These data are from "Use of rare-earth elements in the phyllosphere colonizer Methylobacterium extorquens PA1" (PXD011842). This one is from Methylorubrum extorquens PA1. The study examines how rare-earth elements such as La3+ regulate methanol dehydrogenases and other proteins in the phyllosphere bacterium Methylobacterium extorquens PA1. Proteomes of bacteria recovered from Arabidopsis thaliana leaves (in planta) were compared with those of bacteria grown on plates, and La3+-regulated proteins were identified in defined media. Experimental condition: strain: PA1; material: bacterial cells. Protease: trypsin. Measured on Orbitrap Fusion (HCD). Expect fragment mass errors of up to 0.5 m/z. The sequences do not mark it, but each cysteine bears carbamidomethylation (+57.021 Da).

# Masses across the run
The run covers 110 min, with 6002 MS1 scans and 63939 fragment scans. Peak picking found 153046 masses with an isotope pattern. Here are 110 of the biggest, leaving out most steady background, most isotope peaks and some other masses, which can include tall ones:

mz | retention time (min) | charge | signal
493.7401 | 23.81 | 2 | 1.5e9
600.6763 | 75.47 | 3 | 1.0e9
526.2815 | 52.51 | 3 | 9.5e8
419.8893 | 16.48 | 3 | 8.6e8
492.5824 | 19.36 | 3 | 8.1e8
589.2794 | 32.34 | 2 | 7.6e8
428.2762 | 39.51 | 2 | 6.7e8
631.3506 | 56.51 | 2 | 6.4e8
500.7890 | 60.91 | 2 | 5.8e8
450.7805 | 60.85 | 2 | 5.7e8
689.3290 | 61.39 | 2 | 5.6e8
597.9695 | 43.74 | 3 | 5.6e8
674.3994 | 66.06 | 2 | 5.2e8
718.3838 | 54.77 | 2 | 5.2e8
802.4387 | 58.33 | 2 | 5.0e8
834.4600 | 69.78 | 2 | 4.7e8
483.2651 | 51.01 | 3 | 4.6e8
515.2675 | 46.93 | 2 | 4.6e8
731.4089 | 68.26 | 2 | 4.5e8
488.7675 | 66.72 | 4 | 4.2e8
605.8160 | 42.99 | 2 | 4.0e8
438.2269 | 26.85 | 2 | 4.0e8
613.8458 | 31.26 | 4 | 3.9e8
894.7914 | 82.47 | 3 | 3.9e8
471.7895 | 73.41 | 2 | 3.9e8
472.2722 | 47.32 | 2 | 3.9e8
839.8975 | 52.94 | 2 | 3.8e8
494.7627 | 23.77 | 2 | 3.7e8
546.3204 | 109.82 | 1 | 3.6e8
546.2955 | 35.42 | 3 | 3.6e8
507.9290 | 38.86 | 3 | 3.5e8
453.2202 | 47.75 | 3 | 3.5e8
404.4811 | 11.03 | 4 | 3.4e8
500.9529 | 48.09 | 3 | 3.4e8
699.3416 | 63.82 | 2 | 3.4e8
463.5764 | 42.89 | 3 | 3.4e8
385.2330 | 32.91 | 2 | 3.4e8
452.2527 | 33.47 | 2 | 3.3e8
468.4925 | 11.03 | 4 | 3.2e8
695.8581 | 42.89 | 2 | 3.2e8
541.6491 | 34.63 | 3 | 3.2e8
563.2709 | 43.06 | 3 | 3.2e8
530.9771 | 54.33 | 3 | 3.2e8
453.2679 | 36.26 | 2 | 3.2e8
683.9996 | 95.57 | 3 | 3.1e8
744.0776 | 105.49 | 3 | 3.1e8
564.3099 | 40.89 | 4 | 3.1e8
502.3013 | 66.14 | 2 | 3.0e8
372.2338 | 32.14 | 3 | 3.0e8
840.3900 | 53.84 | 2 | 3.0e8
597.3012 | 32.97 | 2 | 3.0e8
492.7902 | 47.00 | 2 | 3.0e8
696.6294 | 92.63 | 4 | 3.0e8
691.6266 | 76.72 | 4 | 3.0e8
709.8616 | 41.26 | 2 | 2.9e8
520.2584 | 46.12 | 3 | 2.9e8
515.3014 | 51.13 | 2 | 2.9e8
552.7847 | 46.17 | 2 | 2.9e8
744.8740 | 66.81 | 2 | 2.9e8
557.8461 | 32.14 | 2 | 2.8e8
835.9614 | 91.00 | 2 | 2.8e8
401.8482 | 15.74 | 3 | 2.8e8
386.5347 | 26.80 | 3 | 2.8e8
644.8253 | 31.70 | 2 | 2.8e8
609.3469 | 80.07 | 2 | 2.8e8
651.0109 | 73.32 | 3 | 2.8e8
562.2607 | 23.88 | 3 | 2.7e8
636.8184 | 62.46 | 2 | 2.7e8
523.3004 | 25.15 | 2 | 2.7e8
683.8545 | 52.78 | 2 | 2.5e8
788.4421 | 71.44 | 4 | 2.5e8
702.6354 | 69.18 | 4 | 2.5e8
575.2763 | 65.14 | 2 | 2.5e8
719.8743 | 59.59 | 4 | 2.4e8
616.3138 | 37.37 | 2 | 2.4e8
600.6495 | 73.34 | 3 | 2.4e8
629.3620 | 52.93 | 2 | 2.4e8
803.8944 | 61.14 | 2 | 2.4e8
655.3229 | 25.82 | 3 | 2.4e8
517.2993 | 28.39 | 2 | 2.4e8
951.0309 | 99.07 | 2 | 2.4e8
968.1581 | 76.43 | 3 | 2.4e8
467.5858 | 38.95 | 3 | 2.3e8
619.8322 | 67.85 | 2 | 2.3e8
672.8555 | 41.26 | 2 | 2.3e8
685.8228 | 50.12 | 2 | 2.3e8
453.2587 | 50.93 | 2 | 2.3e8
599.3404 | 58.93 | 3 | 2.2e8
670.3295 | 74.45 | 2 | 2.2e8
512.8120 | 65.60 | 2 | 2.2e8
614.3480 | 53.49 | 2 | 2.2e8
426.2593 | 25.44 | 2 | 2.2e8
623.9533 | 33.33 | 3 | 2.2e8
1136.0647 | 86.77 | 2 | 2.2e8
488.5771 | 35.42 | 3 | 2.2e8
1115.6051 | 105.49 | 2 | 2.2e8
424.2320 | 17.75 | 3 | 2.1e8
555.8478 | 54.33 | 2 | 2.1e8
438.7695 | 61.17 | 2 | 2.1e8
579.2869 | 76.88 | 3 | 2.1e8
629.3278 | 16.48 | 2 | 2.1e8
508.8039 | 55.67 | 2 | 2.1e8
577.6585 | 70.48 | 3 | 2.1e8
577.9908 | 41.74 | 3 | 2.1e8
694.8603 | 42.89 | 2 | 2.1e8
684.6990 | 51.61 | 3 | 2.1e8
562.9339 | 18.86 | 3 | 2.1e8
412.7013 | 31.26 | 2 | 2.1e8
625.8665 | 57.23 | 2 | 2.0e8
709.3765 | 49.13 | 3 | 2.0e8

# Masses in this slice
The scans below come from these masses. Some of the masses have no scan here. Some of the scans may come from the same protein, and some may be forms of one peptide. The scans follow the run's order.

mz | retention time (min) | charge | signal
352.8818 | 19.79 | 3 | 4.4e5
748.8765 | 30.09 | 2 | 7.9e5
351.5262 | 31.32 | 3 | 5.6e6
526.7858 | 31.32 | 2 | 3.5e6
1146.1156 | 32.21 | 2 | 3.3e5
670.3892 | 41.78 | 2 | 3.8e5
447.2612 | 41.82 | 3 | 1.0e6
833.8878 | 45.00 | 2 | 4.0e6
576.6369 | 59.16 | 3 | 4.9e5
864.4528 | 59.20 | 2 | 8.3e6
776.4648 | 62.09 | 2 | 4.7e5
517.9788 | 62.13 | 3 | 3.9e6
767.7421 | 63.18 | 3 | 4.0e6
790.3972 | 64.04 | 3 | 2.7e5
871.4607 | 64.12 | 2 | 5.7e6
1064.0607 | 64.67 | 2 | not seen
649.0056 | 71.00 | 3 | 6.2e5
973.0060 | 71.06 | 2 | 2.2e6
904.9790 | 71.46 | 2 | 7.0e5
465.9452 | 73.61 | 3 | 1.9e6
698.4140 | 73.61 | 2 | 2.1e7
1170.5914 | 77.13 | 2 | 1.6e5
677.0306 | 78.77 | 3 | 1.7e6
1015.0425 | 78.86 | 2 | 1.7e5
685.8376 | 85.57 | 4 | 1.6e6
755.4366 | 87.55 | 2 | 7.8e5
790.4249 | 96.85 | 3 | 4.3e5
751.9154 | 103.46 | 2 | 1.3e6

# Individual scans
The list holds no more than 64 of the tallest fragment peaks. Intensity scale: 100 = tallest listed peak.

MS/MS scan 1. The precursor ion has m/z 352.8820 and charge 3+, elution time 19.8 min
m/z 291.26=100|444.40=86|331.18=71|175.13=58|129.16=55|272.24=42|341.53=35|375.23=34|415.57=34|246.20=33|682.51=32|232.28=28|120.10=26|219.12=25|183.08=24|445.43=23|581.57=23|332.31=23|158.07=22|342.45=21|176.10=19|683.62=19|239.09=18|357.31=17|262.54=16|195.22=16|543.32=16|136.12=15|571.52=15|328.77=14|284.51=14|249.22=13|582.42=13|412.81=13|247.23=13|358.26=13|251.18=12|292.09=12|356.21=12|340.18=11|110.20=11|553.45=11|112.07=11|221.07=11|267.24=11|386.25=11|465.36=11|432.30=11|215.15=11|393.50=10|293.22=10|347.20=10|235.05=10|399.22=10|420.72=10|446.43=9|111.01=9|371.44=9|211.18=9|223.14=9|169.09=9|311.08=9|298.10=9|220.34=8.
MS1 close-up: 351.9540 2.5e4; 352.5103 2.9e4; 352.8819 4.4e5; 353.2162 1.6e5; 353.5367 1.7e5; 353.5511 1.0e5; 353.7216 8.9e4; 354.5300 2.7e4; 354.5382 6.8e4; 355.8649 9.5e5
Peptide call: KVFTHLVGR [firm]
Marked peaks: imm H 110.20; imm F 120.10; y1 175.13; y2 232.28; b4 2+ 239.09; y5 2+ 291.26; y3 331.18; y6 2+ 341.53; b3-H2O 357.31; b3 375.23; y7 2+ 415.57; y4 444.40; y4 isotope 445.43; y5 581.57; y6 682.51

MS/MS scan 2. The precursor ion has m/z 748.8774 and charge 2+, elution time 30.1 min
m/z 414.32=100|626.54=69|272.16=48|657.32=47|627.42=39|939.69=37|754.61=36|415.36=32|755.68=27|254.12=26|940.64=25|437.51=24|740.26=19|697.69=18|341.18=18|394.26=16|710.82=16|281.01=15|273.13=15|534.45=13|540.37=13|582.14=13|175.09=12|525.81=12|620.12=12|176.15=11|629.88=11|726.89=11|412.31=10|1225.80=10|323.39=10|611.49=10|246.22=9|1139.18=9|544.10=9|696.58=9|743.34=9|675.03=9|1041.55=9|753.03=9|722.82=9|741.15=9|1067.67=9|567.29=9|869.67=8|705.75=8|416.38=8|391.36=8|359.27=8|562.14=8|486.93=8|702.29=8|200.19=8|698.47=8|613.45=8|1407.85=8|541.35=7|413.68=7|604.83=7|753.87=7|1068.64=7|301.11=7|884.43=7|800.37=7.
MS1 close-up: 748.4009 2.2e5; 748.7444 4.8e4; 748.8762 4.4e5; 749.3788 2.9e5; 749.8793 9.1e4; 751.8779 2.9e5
Peptide call: ASISAQGQGAPDPAAR [firm]
Marked peaks: y1 175.09; y2 246.22; b3 272.16; b4-H2O 341.18; b4 359.27; b5-H2O 412.31; y4 414.32; y4 isotope 415.36; y11 2+ 534.45; b6-H2O 540.37; y13 2+ 613.45; y6 626.54; y7 697.69; precursor-H2O 2+ 740.26; b8 743.34; y8 754.61; b9 800.37; y10 939.69; y10 isotope 940.64; y11 1067.67; y11 isotope 1068.64; y13 1225.80; y15-H2O 1407.85

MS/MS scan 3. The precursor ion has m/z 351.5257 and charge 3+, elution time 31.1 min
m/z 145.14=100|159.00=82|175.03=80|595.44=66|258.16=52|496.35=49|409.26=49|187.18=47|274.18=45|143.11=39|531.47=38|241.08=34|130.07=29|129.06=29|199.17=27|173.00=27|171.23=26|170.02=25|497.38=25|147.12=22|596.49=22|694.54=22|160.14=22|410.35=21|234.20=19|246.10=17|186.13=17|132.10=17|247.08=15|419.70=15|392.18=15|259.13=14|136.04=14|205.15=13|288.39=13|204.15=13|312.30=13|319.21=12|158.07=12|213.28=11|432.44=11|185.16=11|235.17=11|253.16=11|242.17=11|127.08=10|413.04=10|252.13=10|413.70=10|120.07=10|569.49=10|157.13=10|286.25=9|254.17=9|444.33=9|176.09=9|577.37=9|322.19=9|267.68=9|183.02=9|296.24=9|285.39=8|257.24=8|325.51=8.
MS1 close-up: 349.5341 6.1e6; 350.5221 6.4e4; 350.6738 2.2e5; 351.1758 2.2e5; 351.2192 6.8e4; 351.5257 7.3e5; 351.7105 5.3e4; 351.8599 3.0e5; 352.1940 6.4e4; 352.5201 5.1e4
Peptide call: TAWVVSPHR [firm]
Marked peaks: a2 145.14; imm W 159.00; b2 173.00; y1 175.03; y2 312.30; y3 409.26; y4 496.35; y5 595.44; y5 isotope 596.49; y6 694.54

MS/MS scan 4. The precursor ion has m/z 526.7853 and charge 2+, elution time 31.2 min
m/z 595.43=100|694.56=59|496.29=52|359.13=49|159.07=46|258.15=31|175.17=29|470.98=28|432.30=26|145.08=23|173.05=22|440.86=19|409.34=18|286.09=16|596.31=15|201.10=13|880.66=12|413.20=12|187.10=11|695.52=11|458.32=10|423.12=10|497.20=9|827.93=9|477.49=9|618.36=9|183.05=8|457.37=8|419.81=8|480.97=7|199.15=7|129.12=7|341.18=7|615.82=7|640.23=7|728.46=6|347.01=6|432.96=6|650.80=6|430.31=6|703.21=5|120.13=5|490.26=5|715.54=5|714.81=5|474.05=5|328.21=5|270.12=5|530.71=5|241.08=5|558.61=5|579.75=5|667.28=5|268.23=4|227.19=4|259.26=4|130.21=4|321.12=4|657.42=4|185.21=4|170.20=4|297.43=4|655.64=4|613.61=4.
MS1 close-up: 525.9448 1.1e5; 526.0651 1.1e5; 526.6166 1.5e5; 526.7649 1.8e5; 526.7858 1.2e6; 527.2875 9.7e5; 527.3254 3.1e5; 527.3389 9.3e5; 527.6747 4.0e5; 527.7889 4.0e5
The same neutral mass as scan 3, in a different charge state and at about the same time. Recurring here: scan 3's b2, y1, y3, y4, y5 and y6.
Peptide call: TAWVVSPHR [firm]
Marked peaks: a2 145.08; imm W 159.07; b2 173.05; y1 175.17; b3-H2O 341.18; b3 359.13; y3 409.34; a4 430.31; y7 2+ 440.86; b4 458.32; y4 496.29; y4 isotope 497.20; y5 595.43; y5 isotope 596.31; y6 694.56; y6 isotope 695.52; y7 880.66

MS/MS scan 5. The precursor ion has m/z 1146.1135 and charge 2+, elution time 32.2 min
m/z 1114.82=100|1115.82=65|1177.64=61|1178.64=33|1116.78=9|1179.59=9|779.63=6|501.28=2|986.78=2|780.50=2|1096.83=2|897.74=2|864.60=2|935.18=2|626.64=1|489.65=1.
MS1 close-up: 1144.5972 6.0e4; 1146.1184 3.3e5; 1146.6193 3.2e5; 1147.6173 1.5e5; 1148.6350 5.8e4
Peptide call: unidentified

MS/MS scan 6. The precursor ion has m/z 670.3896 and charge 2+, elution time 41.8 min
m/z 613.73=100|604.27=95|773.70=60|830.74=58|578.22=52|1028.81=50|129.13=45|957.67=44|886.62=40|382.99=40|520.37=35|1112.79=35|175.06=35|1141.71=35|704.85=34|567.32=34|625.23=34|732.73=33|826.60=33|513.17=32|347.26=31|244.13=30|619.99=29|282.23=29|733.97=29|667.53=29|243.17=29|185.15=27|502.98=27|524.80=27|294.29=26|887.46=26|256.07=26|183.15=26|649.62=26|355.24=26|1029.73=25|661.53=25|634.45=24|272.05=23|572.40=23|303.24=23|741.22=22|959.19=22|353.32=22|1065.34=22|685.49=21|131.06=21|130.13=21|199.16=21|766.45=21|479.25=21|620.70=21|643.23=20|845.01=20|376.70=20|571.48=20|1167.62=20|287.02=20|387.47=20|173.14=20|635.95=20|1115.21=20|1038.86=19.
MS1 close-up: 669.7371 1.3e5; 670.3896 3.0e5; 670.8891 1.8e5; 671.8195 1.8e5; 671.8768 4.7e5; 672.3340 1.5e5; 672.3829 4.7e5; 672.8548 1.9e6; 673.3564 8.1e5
Peptide call: TPIAALAQVKGDR [firm]
Marked peaks: y1 175.06; b2 199.16; b3-H2O 294.29; y3 347.26; a4 355.24; y7 2+ 387.47; b6 567.32; y11 2+ 571.48; y12 2+ 619.99; precursor-H2O 2+ 661.53; y6-NH3 685.49; b8 766.45; y7 773.70; y8 886.62; y8 isotope 887.46; y9 957.67; y10 1028.81; y10 isotope 1029.73; y11 1141.71

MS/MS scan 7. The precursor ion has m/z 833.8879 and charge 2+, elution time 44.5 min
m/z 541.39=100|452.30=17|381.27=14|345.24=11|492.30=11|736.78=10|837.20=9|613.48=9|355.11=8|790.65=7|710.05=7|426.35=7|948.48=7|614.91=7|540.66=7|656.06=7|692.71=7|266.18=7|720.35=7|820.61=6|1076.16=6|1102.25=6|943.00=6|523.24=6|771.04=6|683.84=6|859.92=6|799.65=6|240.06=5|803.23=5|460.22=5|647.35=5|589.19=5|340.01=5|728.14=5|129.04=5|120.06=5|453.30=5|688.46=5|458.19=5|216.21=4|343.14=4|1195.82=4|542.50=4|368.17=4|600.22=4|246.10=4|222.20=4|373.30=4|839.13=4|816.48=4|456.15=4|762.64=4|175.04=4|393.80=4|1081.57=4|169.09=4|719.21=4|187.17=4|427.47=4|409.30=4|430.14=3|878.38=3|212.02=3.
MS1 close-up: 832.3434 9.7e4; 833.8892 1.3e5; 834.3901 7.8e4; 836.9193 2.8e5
Peptide call: unidentified

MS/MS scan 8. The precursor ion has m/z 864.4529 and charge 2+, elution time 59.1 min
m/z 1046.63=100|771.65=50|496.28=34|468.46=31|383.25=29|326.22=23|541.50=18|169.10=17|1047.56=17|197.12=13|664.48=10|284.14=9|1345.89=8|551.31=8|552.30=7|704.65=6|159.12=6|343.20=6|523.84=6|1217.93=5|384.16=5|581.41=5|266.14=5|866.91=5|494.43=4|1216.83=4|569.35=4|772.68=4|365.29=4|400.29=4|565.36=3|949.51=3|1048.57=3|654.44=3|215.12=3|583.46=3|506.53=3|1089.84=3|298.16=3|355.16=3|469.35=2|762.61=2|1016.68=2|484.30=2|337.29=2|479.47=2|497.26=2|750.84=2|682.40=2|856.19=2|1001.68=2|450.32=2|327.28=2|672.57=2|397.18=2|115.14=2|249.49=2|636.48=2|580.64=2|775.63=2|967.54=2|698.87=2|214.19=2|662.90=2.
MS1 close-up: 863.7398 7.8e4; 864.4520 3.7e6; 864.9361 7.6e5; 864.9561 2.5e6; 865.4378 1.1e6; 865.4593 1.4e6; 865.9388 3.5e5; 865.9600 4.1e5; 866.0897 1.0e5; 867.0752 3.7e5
Peptide call: SVPVEGIPSSAYPTPAR [firm]
Marked peaks: a2 159.12; b2-H2O 169.10; b3-H2O 266.14; b3 284.14; y3-NH3 326.22; y3 343.20; b4-H2O 365.29; b4 383.25; b4 isotope 384.16; a5 484.30; b5-H2O 494.43; y10 2+ 523.84; y5 541.50; b6-H2O 551.31; b6 569.35; a7 654.44; b7-H2O 664.48; b7 682.40; y6 704.65; y15 2+ 771.65; y7 775.63; y9 949.51; y10 1046.63; y10 isotope 1047.56; y12 1216.83; y13 1345.89

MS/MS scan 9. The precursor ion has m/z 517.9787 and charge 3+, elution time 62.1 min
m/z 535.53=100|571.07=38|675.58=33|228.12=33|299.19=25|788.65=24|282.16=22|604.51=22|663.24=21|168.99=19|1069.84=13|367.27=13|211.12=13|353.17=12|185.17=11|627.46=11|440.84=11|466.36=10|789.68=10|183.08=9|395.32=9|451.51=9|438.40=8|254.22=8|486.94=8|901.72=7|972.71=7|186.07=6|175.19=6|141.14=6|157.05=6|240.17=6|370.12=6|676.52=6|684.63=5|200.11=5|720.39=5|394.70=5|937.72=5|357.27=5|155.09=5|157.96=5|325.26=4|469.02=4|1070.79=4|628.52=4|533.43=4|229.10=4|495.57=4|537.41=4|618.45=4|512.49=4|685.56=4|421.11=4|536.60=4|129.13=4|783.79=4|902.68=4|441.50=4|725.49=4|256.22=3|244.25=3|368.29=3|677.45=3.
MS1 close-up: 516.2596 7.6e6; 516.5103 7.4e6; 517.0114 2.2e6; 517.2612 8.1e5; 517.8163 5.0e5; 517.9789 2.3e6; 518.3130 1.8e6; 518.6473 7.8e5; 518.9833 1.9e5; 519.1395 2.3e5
Peptide call: LNALAPAILAAETKR [firm]
Marked peaks: y1 175.19; b2 228.12; b3 299.19; y8 2+ 451.51; y9 2+ 486.94; y4 533.43; y10 2+ 535.53; y11 2+ 571.07; y5 604.51; y12 2+ 627.46; y13 2+ 663.24; y6 675.58; y6 isotope 676.52; y7 788.65; y7 isotope 789.68; y8 901.72; y8 isotope 902.68; y9 972.71; y10 1069.84; y10 isotope 1070.79

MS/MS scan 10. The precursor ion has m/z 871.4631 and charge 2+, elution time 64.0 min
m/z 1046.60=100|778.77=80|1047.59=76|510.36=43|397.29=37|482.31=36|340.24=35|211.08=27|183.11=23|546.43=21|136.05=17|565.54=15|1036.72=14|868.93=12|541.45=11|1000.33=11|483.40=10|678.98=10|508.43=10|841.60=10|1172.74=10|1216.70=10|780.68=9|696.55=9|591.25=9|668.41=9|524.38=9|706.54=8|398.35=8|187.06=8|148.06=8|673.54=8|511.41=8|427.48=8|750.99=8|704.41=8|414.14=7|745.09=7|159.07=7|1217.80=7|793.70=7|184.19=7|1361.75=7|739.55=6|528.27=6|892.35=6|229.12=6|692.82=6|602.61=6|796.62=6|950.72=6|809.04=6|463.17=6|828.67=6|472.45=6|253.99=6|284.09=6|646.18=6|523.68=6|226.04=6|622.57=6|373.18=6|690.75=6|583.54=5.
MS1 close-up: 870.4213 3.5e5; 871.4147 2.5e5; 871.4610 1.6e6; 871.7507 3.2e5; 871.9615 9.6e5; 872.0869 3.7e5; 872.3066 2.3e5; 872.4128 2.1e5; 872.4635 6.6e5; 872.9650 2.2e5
Peptide call: SVPIEGIPSSAYPTPAR [fair]
Marked peaks: imm Y 136.05; a2 159.07; b2 187.06; y2-NH3 229.12; b3 284.09; b4 397.29; b4 isotope 398.35; b5-H2O 508.43; y5-NH3 524.38; y5 541.45; b6 583.54; a7 668.41; y13 2+ 673.54; b7 696.55; y6 704.41; y15 2+ 778.77; b8 793.70; y10 1046.60; y10 isotope 1047.59; y12 1216.70; y12 isotope 1217.80

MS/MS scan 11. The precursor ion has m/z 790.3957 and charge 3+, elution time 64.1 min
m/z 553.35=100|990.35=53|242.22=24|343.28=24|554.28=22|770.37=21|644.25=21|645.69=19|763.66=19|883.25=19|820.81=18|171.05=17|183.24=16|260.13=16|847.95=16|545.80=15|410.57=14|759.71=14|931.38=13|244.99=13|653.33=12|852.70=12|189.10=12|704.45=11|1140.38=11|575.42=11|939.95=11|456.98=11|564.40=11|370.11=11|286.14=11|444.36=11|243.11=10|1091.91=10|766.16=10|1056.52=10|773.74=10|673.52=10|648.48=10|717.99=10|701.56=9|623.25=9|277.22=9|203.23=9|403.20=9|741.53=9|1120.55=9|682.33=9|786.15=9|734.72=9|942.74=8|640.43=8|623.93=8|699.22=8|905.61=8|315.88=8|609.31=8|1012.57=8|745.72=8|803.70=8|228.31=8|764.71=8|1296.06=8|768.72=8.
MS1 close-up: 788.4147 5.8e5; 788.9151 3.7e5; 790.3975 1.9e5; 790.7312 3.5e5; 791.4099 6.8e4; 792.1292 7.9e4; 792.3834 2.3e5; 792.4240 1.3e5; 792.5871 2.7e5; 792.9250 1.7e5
Peptide call: TSAMTLAERESEGADGPIPLPAR [firm]
Marked peaks: b2 189.10; y2-H2O 228.31; b3-H2O 242.22; b3 260.13; y5 2+ 277.22; y3 343.28; b10 2+ 545.80; y5 553.35; y5 isotope 554.28; y13 2+ 640.43; y6-H2O 648.48; b13-H2O 2+ 673.52; b13 2+ 682.33; b14 2+ 717.99; y7 763.66; y7 isotope 764.71; b17 2+ 852.70; y17 2+ 883.25; y19 2+ 990.35

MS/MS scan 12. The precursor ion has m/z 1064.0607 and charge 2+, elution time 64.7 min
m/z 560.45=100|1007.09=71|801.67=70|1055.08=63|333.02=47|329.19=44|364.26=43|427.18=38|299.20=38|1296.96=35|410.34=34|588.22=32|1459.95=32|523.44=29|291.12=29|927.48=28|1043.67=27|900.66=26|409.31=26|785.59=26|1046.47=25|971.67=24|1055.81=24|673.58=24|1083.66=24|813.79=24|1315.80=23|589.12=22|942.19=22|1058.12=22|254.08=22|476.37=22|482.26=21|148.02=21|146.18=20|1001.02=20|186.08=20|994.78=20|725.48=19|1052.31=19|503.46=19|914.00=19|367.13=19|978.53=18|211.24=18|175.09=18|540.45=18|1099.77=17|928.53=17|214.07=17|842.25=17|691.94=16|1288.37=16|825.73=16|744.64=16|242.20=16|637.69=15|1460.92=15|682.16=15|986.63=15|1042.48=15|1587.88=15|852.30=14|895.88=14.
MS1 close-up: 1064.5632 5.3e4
Peptide call: QIGQIQGSTDQAVGAIGGIGTR [firm]
Marked peaks: y1 175.09; b2 242.20; b3 299.20; y3 333.02; b4-H2O 409.31; b4-NH3 410.34; b4 427.18; y5 503.46; b5-NH3 523.44; b5 540.45; y6 560.45; y7 673.58; b7 725.48; y8 744.64; y9 801.67; y10 900.66; y11 971.67; precursor-H2O 2+ 1055.08; y12 1099.77; y14 1315.80; y16 1459.95; y16 isotope 1460.92; y17 1587.88

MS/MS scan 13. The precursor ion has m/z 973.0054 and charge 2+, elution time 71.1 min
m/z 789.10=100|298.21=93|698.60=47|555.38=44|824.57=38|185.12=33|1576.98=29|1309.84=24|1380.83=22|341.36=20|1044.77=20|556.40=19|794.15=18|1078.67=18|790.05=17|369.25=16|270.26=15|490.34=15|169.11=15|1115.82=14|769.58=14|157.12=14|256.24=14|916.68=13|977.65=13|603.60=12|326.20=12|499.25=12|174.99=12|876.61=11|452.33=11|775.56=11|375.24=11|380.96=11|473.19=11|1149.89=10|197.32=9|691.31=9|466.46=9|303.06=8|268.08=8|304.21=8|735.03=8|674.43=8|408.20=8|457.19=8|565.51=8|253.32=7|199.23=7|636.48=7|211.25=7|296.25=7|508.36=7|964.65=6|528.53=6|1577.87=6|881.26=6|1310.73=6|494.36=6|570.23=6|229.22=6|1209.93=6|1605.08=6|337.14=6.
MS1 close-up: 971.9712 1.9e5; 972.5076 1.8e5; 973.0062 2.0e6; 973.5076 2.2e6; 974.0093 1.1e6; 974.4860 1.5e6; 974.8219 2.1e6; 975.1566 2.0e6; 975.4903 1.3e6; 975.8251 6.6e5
Peptide call: ALLAPVACATTTTALDAER [firm]
Marked peaks: a2 or y1-H2O 157.12; y1 174.99; b2 185.12; a3 270.26; b3 298.21; a4 341.36; b4 369.25; y3 375.24; b5 466.46; y4-NH3 473.19; y4 490.34; b6 565.51; y5 603.60; b7 636.48; y6 674.43; y13 2+ 691.31; y7 775.56; y15 2+ 789.10; y16 2+ 824.57; y8 876.61; y17 2+ 881.26; y9 977.65; y10 1078.67; y11 1149.89; y12 1309.84; y12 isotope 1310.73; y13 1380.83; y15 1576.98; y15 isotope 1577.87

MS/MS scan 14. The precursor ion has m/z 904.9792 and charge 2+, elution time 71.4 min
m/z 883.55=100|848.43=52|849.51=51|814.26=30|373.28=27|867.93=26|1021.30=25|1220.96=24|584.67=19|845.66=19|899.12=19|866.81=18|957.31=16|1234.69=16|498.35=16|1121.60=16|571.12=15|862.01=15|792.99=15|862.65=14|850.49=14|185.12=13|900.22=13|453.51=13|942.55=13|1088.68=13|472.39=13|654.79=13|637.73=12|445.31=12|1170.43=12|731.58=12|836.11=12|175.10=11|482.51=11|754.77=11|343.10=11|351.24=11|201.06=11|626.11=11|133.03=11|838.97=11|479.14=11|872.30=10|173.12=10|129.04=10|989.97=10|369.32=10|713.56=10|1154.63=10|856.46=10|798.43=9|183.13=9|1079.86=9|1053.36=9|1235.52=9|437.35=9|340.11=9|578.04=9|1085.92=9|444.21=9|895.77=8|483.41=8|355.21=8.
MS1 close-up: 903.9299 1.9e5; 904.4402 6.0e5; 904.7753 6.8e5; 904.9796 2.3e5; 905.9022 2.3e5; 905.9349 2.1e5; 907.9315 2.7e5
Peptide call: AGGALTLALVNDPDSPAAR [tentative]; LASAEPMPLTVPSAEPAK [speculative]
Different peptides fit this precursor.
Marked peaks for the first candidate: b6-H2O 453.51; y11 2+ 578.04; b7 584.67; b8-H2O 637.73; y7 713.56; b10 867.93; y9 942.55; b12-NH3 1079.86; y11 1154.63

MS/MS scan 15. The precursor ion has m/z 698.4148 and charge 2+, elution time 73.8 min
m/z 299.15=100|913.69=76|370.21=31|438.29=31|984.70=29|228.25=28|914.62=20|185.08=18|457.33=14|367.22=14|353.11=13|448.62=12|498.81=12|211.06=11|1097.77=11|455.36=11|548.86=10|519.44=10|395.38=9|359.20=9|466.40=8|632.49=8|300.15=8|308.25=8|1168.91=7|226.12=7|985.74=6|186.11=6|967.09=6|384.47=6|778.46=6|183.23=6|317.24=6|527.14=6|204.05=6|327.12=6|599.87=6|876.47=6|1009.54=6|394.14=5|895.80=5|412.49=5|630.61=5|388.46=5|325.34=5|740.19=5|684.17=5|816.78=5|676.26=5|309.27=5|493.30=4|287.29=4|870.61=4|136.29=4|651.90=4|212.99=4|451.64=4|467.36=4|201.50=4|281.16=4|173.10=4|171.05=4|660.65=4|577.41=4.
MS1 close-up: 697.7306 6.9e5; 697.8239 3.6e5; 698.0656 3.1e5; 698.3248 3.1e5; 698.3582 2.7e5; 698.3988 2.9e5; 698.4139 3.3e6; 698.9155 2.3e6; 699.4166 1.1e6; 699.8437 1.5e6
Relative to scan 9, this peptide measures about 156.10 Da lighter. The peaks in common include scan 9's b2 and b3. Shifted by that mass, divided by the ion's charge: that scan's y6 to 519.44 (y5 here), y7 to 632.49 (y6 here), y10 to 913.69 (y9 here), y10 2+ to 457.33 (y9 2+ here).
Peptide call: LNALAPAILAAETK [firm]
Marked peaks: b2 228.25; b3 299.15; a4 384.47; b4-NH3 395.38; b4 412.49; y9-H2O 2+ 448.62; a5 455.36; y9 2+ 457.33; b5-NH3 466.40; y5 519.44; y6 632.49; y9 913.69; y9 isotope 914.62; y10 984.70; y10 isotope 985.74; y11 1097.77; y12 1168.91

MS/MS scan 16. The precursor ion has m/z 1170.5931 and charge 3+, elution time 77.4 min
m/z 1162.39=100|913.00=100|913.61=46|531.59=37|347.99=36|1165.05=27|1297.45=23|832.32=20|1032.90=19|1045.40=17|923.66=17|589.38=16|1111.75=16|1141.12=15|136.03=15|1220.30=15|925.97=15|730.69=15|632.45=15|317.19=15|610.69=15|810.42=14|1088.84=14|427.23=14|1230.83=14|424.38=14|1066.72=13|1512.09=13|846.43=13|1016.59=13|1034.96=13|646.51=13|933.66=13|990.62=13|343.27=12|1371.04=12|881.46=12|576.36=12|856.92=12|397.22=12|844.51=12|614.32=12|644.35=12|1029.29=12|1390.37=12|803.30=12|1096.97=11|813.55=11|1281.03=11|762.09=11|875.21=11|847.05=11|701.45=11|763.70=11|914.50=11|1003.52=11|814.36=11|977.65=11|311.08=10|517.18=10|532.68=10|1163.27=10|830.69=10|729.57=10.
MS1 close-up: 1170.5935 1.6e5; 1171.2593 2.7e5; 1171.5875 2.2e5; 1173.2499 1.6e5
Peptide call: no reliable match

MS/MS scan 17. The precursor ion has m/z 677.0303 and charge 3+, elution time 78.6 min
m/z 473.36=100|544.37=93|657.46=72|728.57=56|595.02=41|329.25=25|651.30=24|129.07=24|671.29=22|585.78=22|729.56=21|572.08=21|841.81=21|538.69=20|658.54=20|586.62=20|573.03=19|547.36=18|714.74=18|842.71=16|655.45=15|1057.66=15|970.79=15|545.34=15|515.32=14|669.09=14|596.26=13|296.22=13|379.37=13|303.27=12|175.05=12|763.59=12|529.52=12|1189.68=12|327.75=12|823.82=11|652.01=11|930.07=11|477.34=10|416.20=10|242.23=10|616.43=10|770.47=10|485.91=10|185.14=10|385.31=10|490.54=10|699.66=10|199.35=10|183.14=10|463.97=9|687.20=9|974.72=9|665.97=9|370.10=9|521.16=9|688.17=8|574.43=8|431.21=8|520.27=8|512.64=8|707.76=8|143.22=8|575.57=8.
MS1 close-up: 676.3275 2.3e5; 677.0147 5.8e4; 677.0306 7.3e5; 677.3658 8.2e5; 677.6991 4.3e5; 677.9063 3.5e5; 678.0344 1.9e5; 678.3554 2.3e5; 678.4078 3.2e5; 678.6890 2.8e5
Peptide call: KLEAGECDATLLALAGLQR [firm]
Marked peaks: y2-H2O 2+ 143.22; y1 175.05; b2 242.23; y2 303.27; y6 2+ 329.25; y3 416.20; y4 473.36; y5 544.37; y5 isotope 545.34; b11 2+ 595.02; b12 2+ 651.30; y6 657.46; y6 isotope 658.54; precursor-H2O 3+ 671.29; b13 2+ 687.20; y7 728.57; y7 isotope 729.56

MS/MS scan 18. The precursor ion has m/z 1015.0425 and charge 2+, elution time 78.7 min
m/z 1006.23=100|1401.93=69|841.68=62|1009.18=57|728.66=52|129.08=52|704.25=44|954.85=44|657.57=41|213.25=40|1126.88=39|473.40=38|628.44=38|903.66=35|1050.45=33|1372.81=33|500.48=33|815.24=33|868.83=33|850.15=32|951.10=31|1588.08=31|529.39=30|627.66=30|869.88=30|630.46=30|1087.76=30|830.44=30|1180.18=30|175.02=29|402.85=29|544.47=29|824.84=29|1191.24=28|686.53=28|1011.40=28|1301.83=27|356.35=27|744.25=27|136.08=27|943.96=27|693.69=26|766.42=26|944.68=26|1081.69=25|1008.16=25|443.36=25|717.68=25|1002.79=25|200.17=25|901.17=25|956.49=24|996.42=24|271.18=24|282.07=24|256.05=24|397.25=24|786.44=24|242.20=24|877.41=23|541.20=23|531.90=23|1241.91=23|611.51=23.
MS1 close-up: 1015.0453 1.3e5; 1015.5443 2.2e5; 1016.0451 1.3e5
The same neutral mass as scan 17, at another charge and at about the same time. The peaks in common include that scan's b2, y4, y5, y6 and y7.
Peptide call: KLEAGECDATLLALAGLQR [firm]
Marked peaks: b2 242.20; y4 473.40; y5 544.47; b6-NH3 611.51; b6 628.44; y6 657.57; y7 728.66; y8 841.68; b8 903.66; y18 2+ 951.10; y9 954.85; b9-H2O 956.49; precursor-H2O 2+ 1006.23; y11 1126.88; y12 1241.91; b12 1301.83; b13 1372.81; y13 1401.93; y15 1588.08

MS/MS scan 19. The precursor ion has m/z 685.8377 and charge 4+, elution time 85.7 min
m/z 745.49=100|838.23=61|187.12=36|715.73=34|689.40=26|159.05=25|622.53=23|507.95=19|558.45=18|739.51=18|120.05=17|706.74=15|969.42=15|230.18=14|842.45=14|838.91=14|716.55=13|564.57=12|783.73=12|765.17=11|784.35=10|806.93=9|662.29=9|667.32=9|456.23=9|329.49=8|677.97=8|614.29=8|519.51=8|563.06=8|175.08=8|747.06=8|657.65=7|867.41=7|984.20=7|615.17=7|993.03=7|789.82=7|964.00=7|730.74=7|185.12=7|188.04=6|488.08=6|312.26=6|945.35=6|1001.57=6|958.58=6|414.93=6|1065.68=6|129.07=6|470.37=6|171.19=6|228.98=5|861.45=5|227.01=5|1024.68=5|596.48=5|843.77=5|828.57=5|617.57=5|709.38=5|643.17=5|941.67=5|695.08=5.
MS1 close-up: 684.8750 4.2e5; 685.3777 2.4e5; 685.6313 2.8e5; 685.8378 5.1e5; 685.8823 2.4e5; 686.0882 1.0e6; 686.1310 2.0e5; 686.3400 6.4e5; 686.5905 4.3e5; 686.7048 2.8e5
Peptide call: unidentified

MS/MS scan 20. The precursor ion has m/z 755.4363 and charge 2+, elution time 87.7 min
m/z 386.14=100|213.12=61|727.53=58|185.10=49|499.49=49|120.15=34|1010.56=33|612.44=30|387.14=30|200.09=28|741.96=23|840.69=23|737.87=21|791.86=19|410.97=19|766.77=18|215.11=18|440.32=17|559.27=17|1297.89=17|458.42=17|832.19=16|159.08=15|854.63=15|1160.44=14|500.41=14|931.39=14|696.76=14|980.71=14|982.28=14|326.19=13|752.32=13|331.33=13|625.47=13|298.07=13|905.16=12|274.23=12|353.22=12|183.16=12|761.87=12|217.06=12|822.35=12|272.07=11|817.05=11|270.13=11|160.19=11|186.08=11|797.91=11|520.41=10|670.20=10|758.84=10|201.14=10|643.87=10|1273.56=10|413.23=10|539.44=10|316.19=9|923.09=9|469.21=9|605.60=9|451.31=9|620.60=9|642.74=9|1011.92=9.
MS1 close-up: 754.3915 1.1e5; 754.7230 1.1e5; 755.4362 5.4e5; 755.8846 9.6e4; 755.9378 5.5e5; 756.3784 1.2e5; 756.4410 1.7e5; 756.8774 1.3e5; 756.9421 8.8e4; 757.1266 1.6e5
Peptide call: VLASEGLIDLLPNR [firm]
Marked peaks: a2 185.10; b2 213.12; b4-H2O 353.22; y3 386.14; y3 isotope 387.14; y4 499.49; b6-H2O 539.44; y5 612.44; y6 727.53; y7 840.69; y9 1010.56; y12 1297.89

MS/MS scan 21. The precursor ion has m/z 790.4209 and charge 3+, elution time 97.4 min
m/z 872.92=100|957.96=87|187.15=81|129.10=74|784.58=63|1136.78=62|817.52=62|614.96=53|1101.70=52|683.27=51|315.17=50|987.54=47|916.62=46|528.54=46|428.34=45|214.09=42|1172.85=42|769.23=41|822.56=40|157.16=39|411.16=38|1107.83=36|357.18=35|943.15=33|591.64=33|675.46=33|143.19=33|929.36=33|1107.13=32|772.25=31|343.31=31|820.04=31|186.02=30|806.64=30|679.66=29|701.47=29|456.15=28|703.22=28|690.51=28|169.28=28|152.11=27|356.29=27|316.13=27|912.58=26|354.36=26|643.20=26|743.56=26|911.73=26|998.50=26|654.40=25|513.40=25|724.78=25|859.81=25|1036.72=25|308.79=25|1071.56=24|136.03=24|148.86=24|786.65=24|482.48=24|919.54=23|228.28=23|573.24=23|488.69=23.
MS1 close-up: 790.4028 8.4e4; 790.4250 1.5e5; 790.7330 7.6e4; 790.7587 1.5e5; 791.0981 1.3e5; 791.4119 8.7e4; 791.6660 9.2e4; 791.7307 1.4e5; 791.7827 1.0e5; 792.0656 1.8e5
Peptide call: GVGEIGITGTAGAIANAVYHATGIR [firm]
Marked peaks: a2 129.10; imm Y 136.03; b2 157.16; b3 214.09; b4 343.31; b5 456.15; b6 513.40; y6 654.40; y7 817.52; y18 2+ 872.92; y8 916.62; y19 2+ 929.36; y20 2+ 957.96; y9 987.54; y10 1101.70; y23 2+ 1107.13; y11 1172.85

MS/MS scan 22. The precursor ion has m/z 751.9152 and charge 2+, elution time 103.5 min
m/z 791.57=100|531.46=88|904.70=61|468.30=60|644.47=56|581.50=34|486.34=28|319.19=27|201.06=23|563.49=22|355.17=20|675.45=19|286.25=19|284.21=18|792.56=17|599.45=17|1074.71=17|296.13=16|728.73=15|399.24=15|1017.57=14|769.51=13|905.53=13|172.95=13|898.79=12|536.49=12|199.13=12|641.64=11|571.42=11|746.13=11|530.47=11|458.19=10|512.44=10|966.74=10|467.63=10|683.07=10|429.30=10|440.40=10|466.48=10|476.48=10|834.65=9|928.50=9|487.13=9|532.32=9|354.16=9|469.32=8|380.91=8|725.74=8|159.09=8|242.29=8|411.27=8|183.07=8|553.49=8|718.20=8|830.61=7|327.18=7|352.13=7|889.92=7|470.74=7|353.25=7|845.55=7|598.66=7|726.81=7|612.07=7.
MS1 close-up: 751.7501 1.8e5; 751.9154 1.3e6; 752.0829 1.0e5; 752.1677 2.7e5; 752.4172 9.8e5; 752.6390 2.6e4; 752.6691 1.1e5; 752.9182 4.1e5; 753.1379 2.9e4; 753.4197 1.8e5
Peptide call: ISLDGLLFLPDGSR [firm]
Marked peaks: b2-H2O 183.07; b2 201.06; a3 286.25; y3 319.19; b4-H2O 411.27; b4 429.30; b5-H2O 468.30; b5-H2O isotope 469.32; b5 486.34; y5 531.46; y5 isotope 532.32; a6 571.42; b6-H2O 581.50; b6 599.45; y6 644.47; y7 791.57; y7 isotope 792.56; y8 904.70; y8 isotope 905.53; y9 1017.57; y10 1074.71

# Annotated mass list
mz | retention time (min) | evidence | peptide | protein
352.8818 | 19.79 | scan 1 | KVFTHLVGR | bpt
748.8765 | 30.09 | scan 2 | ASISAQGQGAPDPAAR | Xanthine dehydrogenase family protein molybdopterin-binding subunit (A0AAX3W970)
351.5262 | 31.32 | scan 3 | TAWVVSPHR | dTDP-4-dehydrorhamnose reductase (B7KNS2)
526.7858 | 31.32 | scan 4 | TAWVVSPHR | dTDP-4-dehydrorhamnose reductase (B7KNS2)
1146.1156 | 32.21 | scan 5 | unknown | -
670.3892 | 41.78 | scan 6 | TPIAALAQVKGDR | hemC
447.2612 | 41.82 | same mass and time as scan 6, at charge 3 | TPIAALAQVKGDR | hemC
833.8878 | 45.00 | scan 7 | unknown | -
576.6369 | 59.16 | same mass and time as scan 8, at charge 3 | SVPVEGIPSSAYPTPAR | dTDP-4-dehydrorhamnose reductase (B7KNS2)
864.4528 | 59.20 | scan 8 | SVPVEGIPSSAYPTPAR | dTDP-4-dehydrorhamnose reductase (B7KNS2)
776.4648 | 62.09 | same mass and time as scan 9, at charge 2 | LNALAPAILAAETKR | dTDP-4-dehydrorhamnose reductase (B7KNS2)
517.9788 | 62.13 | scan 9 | LNALAPAILAAETKR | dTDP-4-dehydrorhamnose reductase (B7KNS2)
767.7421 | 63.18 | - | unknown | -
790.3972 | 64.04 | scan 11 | TSAMTLAERESEGADGPIPLPAR | Transcriptional regulator, GntR family (B7KP95)
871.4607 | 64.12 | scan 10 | SVPIEGIPSSAYPTPAR (uncertain) | a variant or close relative of dTDP-4-dehydrorhamnose reductase (B7KNS2), if the peptide is right
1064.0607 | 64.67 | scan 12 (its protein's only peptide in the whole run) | QIGQIQGSTDQAVGAIGGIGTR | MCP four helix bundle domain-containing protein (A0AAX3W9V7) (rests on one peptide)
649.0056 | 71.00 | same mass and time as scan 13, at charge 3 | ALLAPVACATTTTALDAER | hemC
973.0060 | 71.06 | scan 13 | ALLAPVACATTTTALDAER | hemC
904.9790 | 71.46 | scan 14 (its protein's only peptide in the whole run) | AGGALTLALVNDPDSPAAR (uncertain) | Putative Glucosamine-fructose-6-phosphate aminotransferase (GmlS-like) (A0A2N9AK21), if the peptide is right (rests on one peptide)
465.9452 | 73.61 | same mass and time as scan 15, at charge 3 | LNALAPAILAAETK | dTDP-4-dehydrorhamnose reductase (B7KNS2)
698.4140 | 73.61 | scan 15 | LNALAPAILAAETK | dTDP-4-dehydrorhamnose reductase (B7KNS2)
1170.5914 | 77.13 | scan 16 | unknown | -
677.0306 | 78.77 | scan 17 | KLEAGECDATLLALAGLQR | hemC
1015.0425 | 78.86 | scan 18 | KLEAGECDATLLALAGLQR | hemC
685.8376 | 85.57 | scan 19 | unknown | -
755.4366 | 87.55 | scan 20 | VLASEGLIDLLPNR | Transcriptional regulator, GntR family (B7KP95)
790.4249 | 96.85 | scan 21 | GVGEIGITGTAGAIANAVYHATGIR | Xanthine dehydrogenase family protein molybdopterin-binding subunit (A0AAX3W970)
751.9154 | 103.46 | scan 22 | ISLDGLLFLPDGSR | hemC

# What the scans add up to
- Scans 2 and 21: 2 peptides of Xanthine dehydrogenase family protein molybdopterin-binding subunit (KEC54_15770, A0AAX3W970, Methylorubrum extorquens). These scans cover residues 584-599 and 710-734 of its 747 residues.
- Scans 3, 4, 8, 9 and 15: 4 peptides of dTDP-4-dehydrorhamnose reductase (Mchl_2671, B7KNS2, Methylorubrum extorquens). These scans cover residues 77-91, 148-156 and 239-255 of its 296 residues. Scan 10 may belong here too.
- Scans 6, 13, 17, 18 and 22: 4 peptides of Porphobilinogen deaminase (hemC, B7KWK1, Methylorubrum extorquens). These scans cover residues 160-178, 216-234 and 246-272 of its 309 residues.
- Scans 11 and 20: 2 peptides of Transcriptional regulator, GntR family (Mchl_4571, B7KP95, Methylorubrum extorquens). These scans cover residues 2-24 and 86-99 of its 263 residues.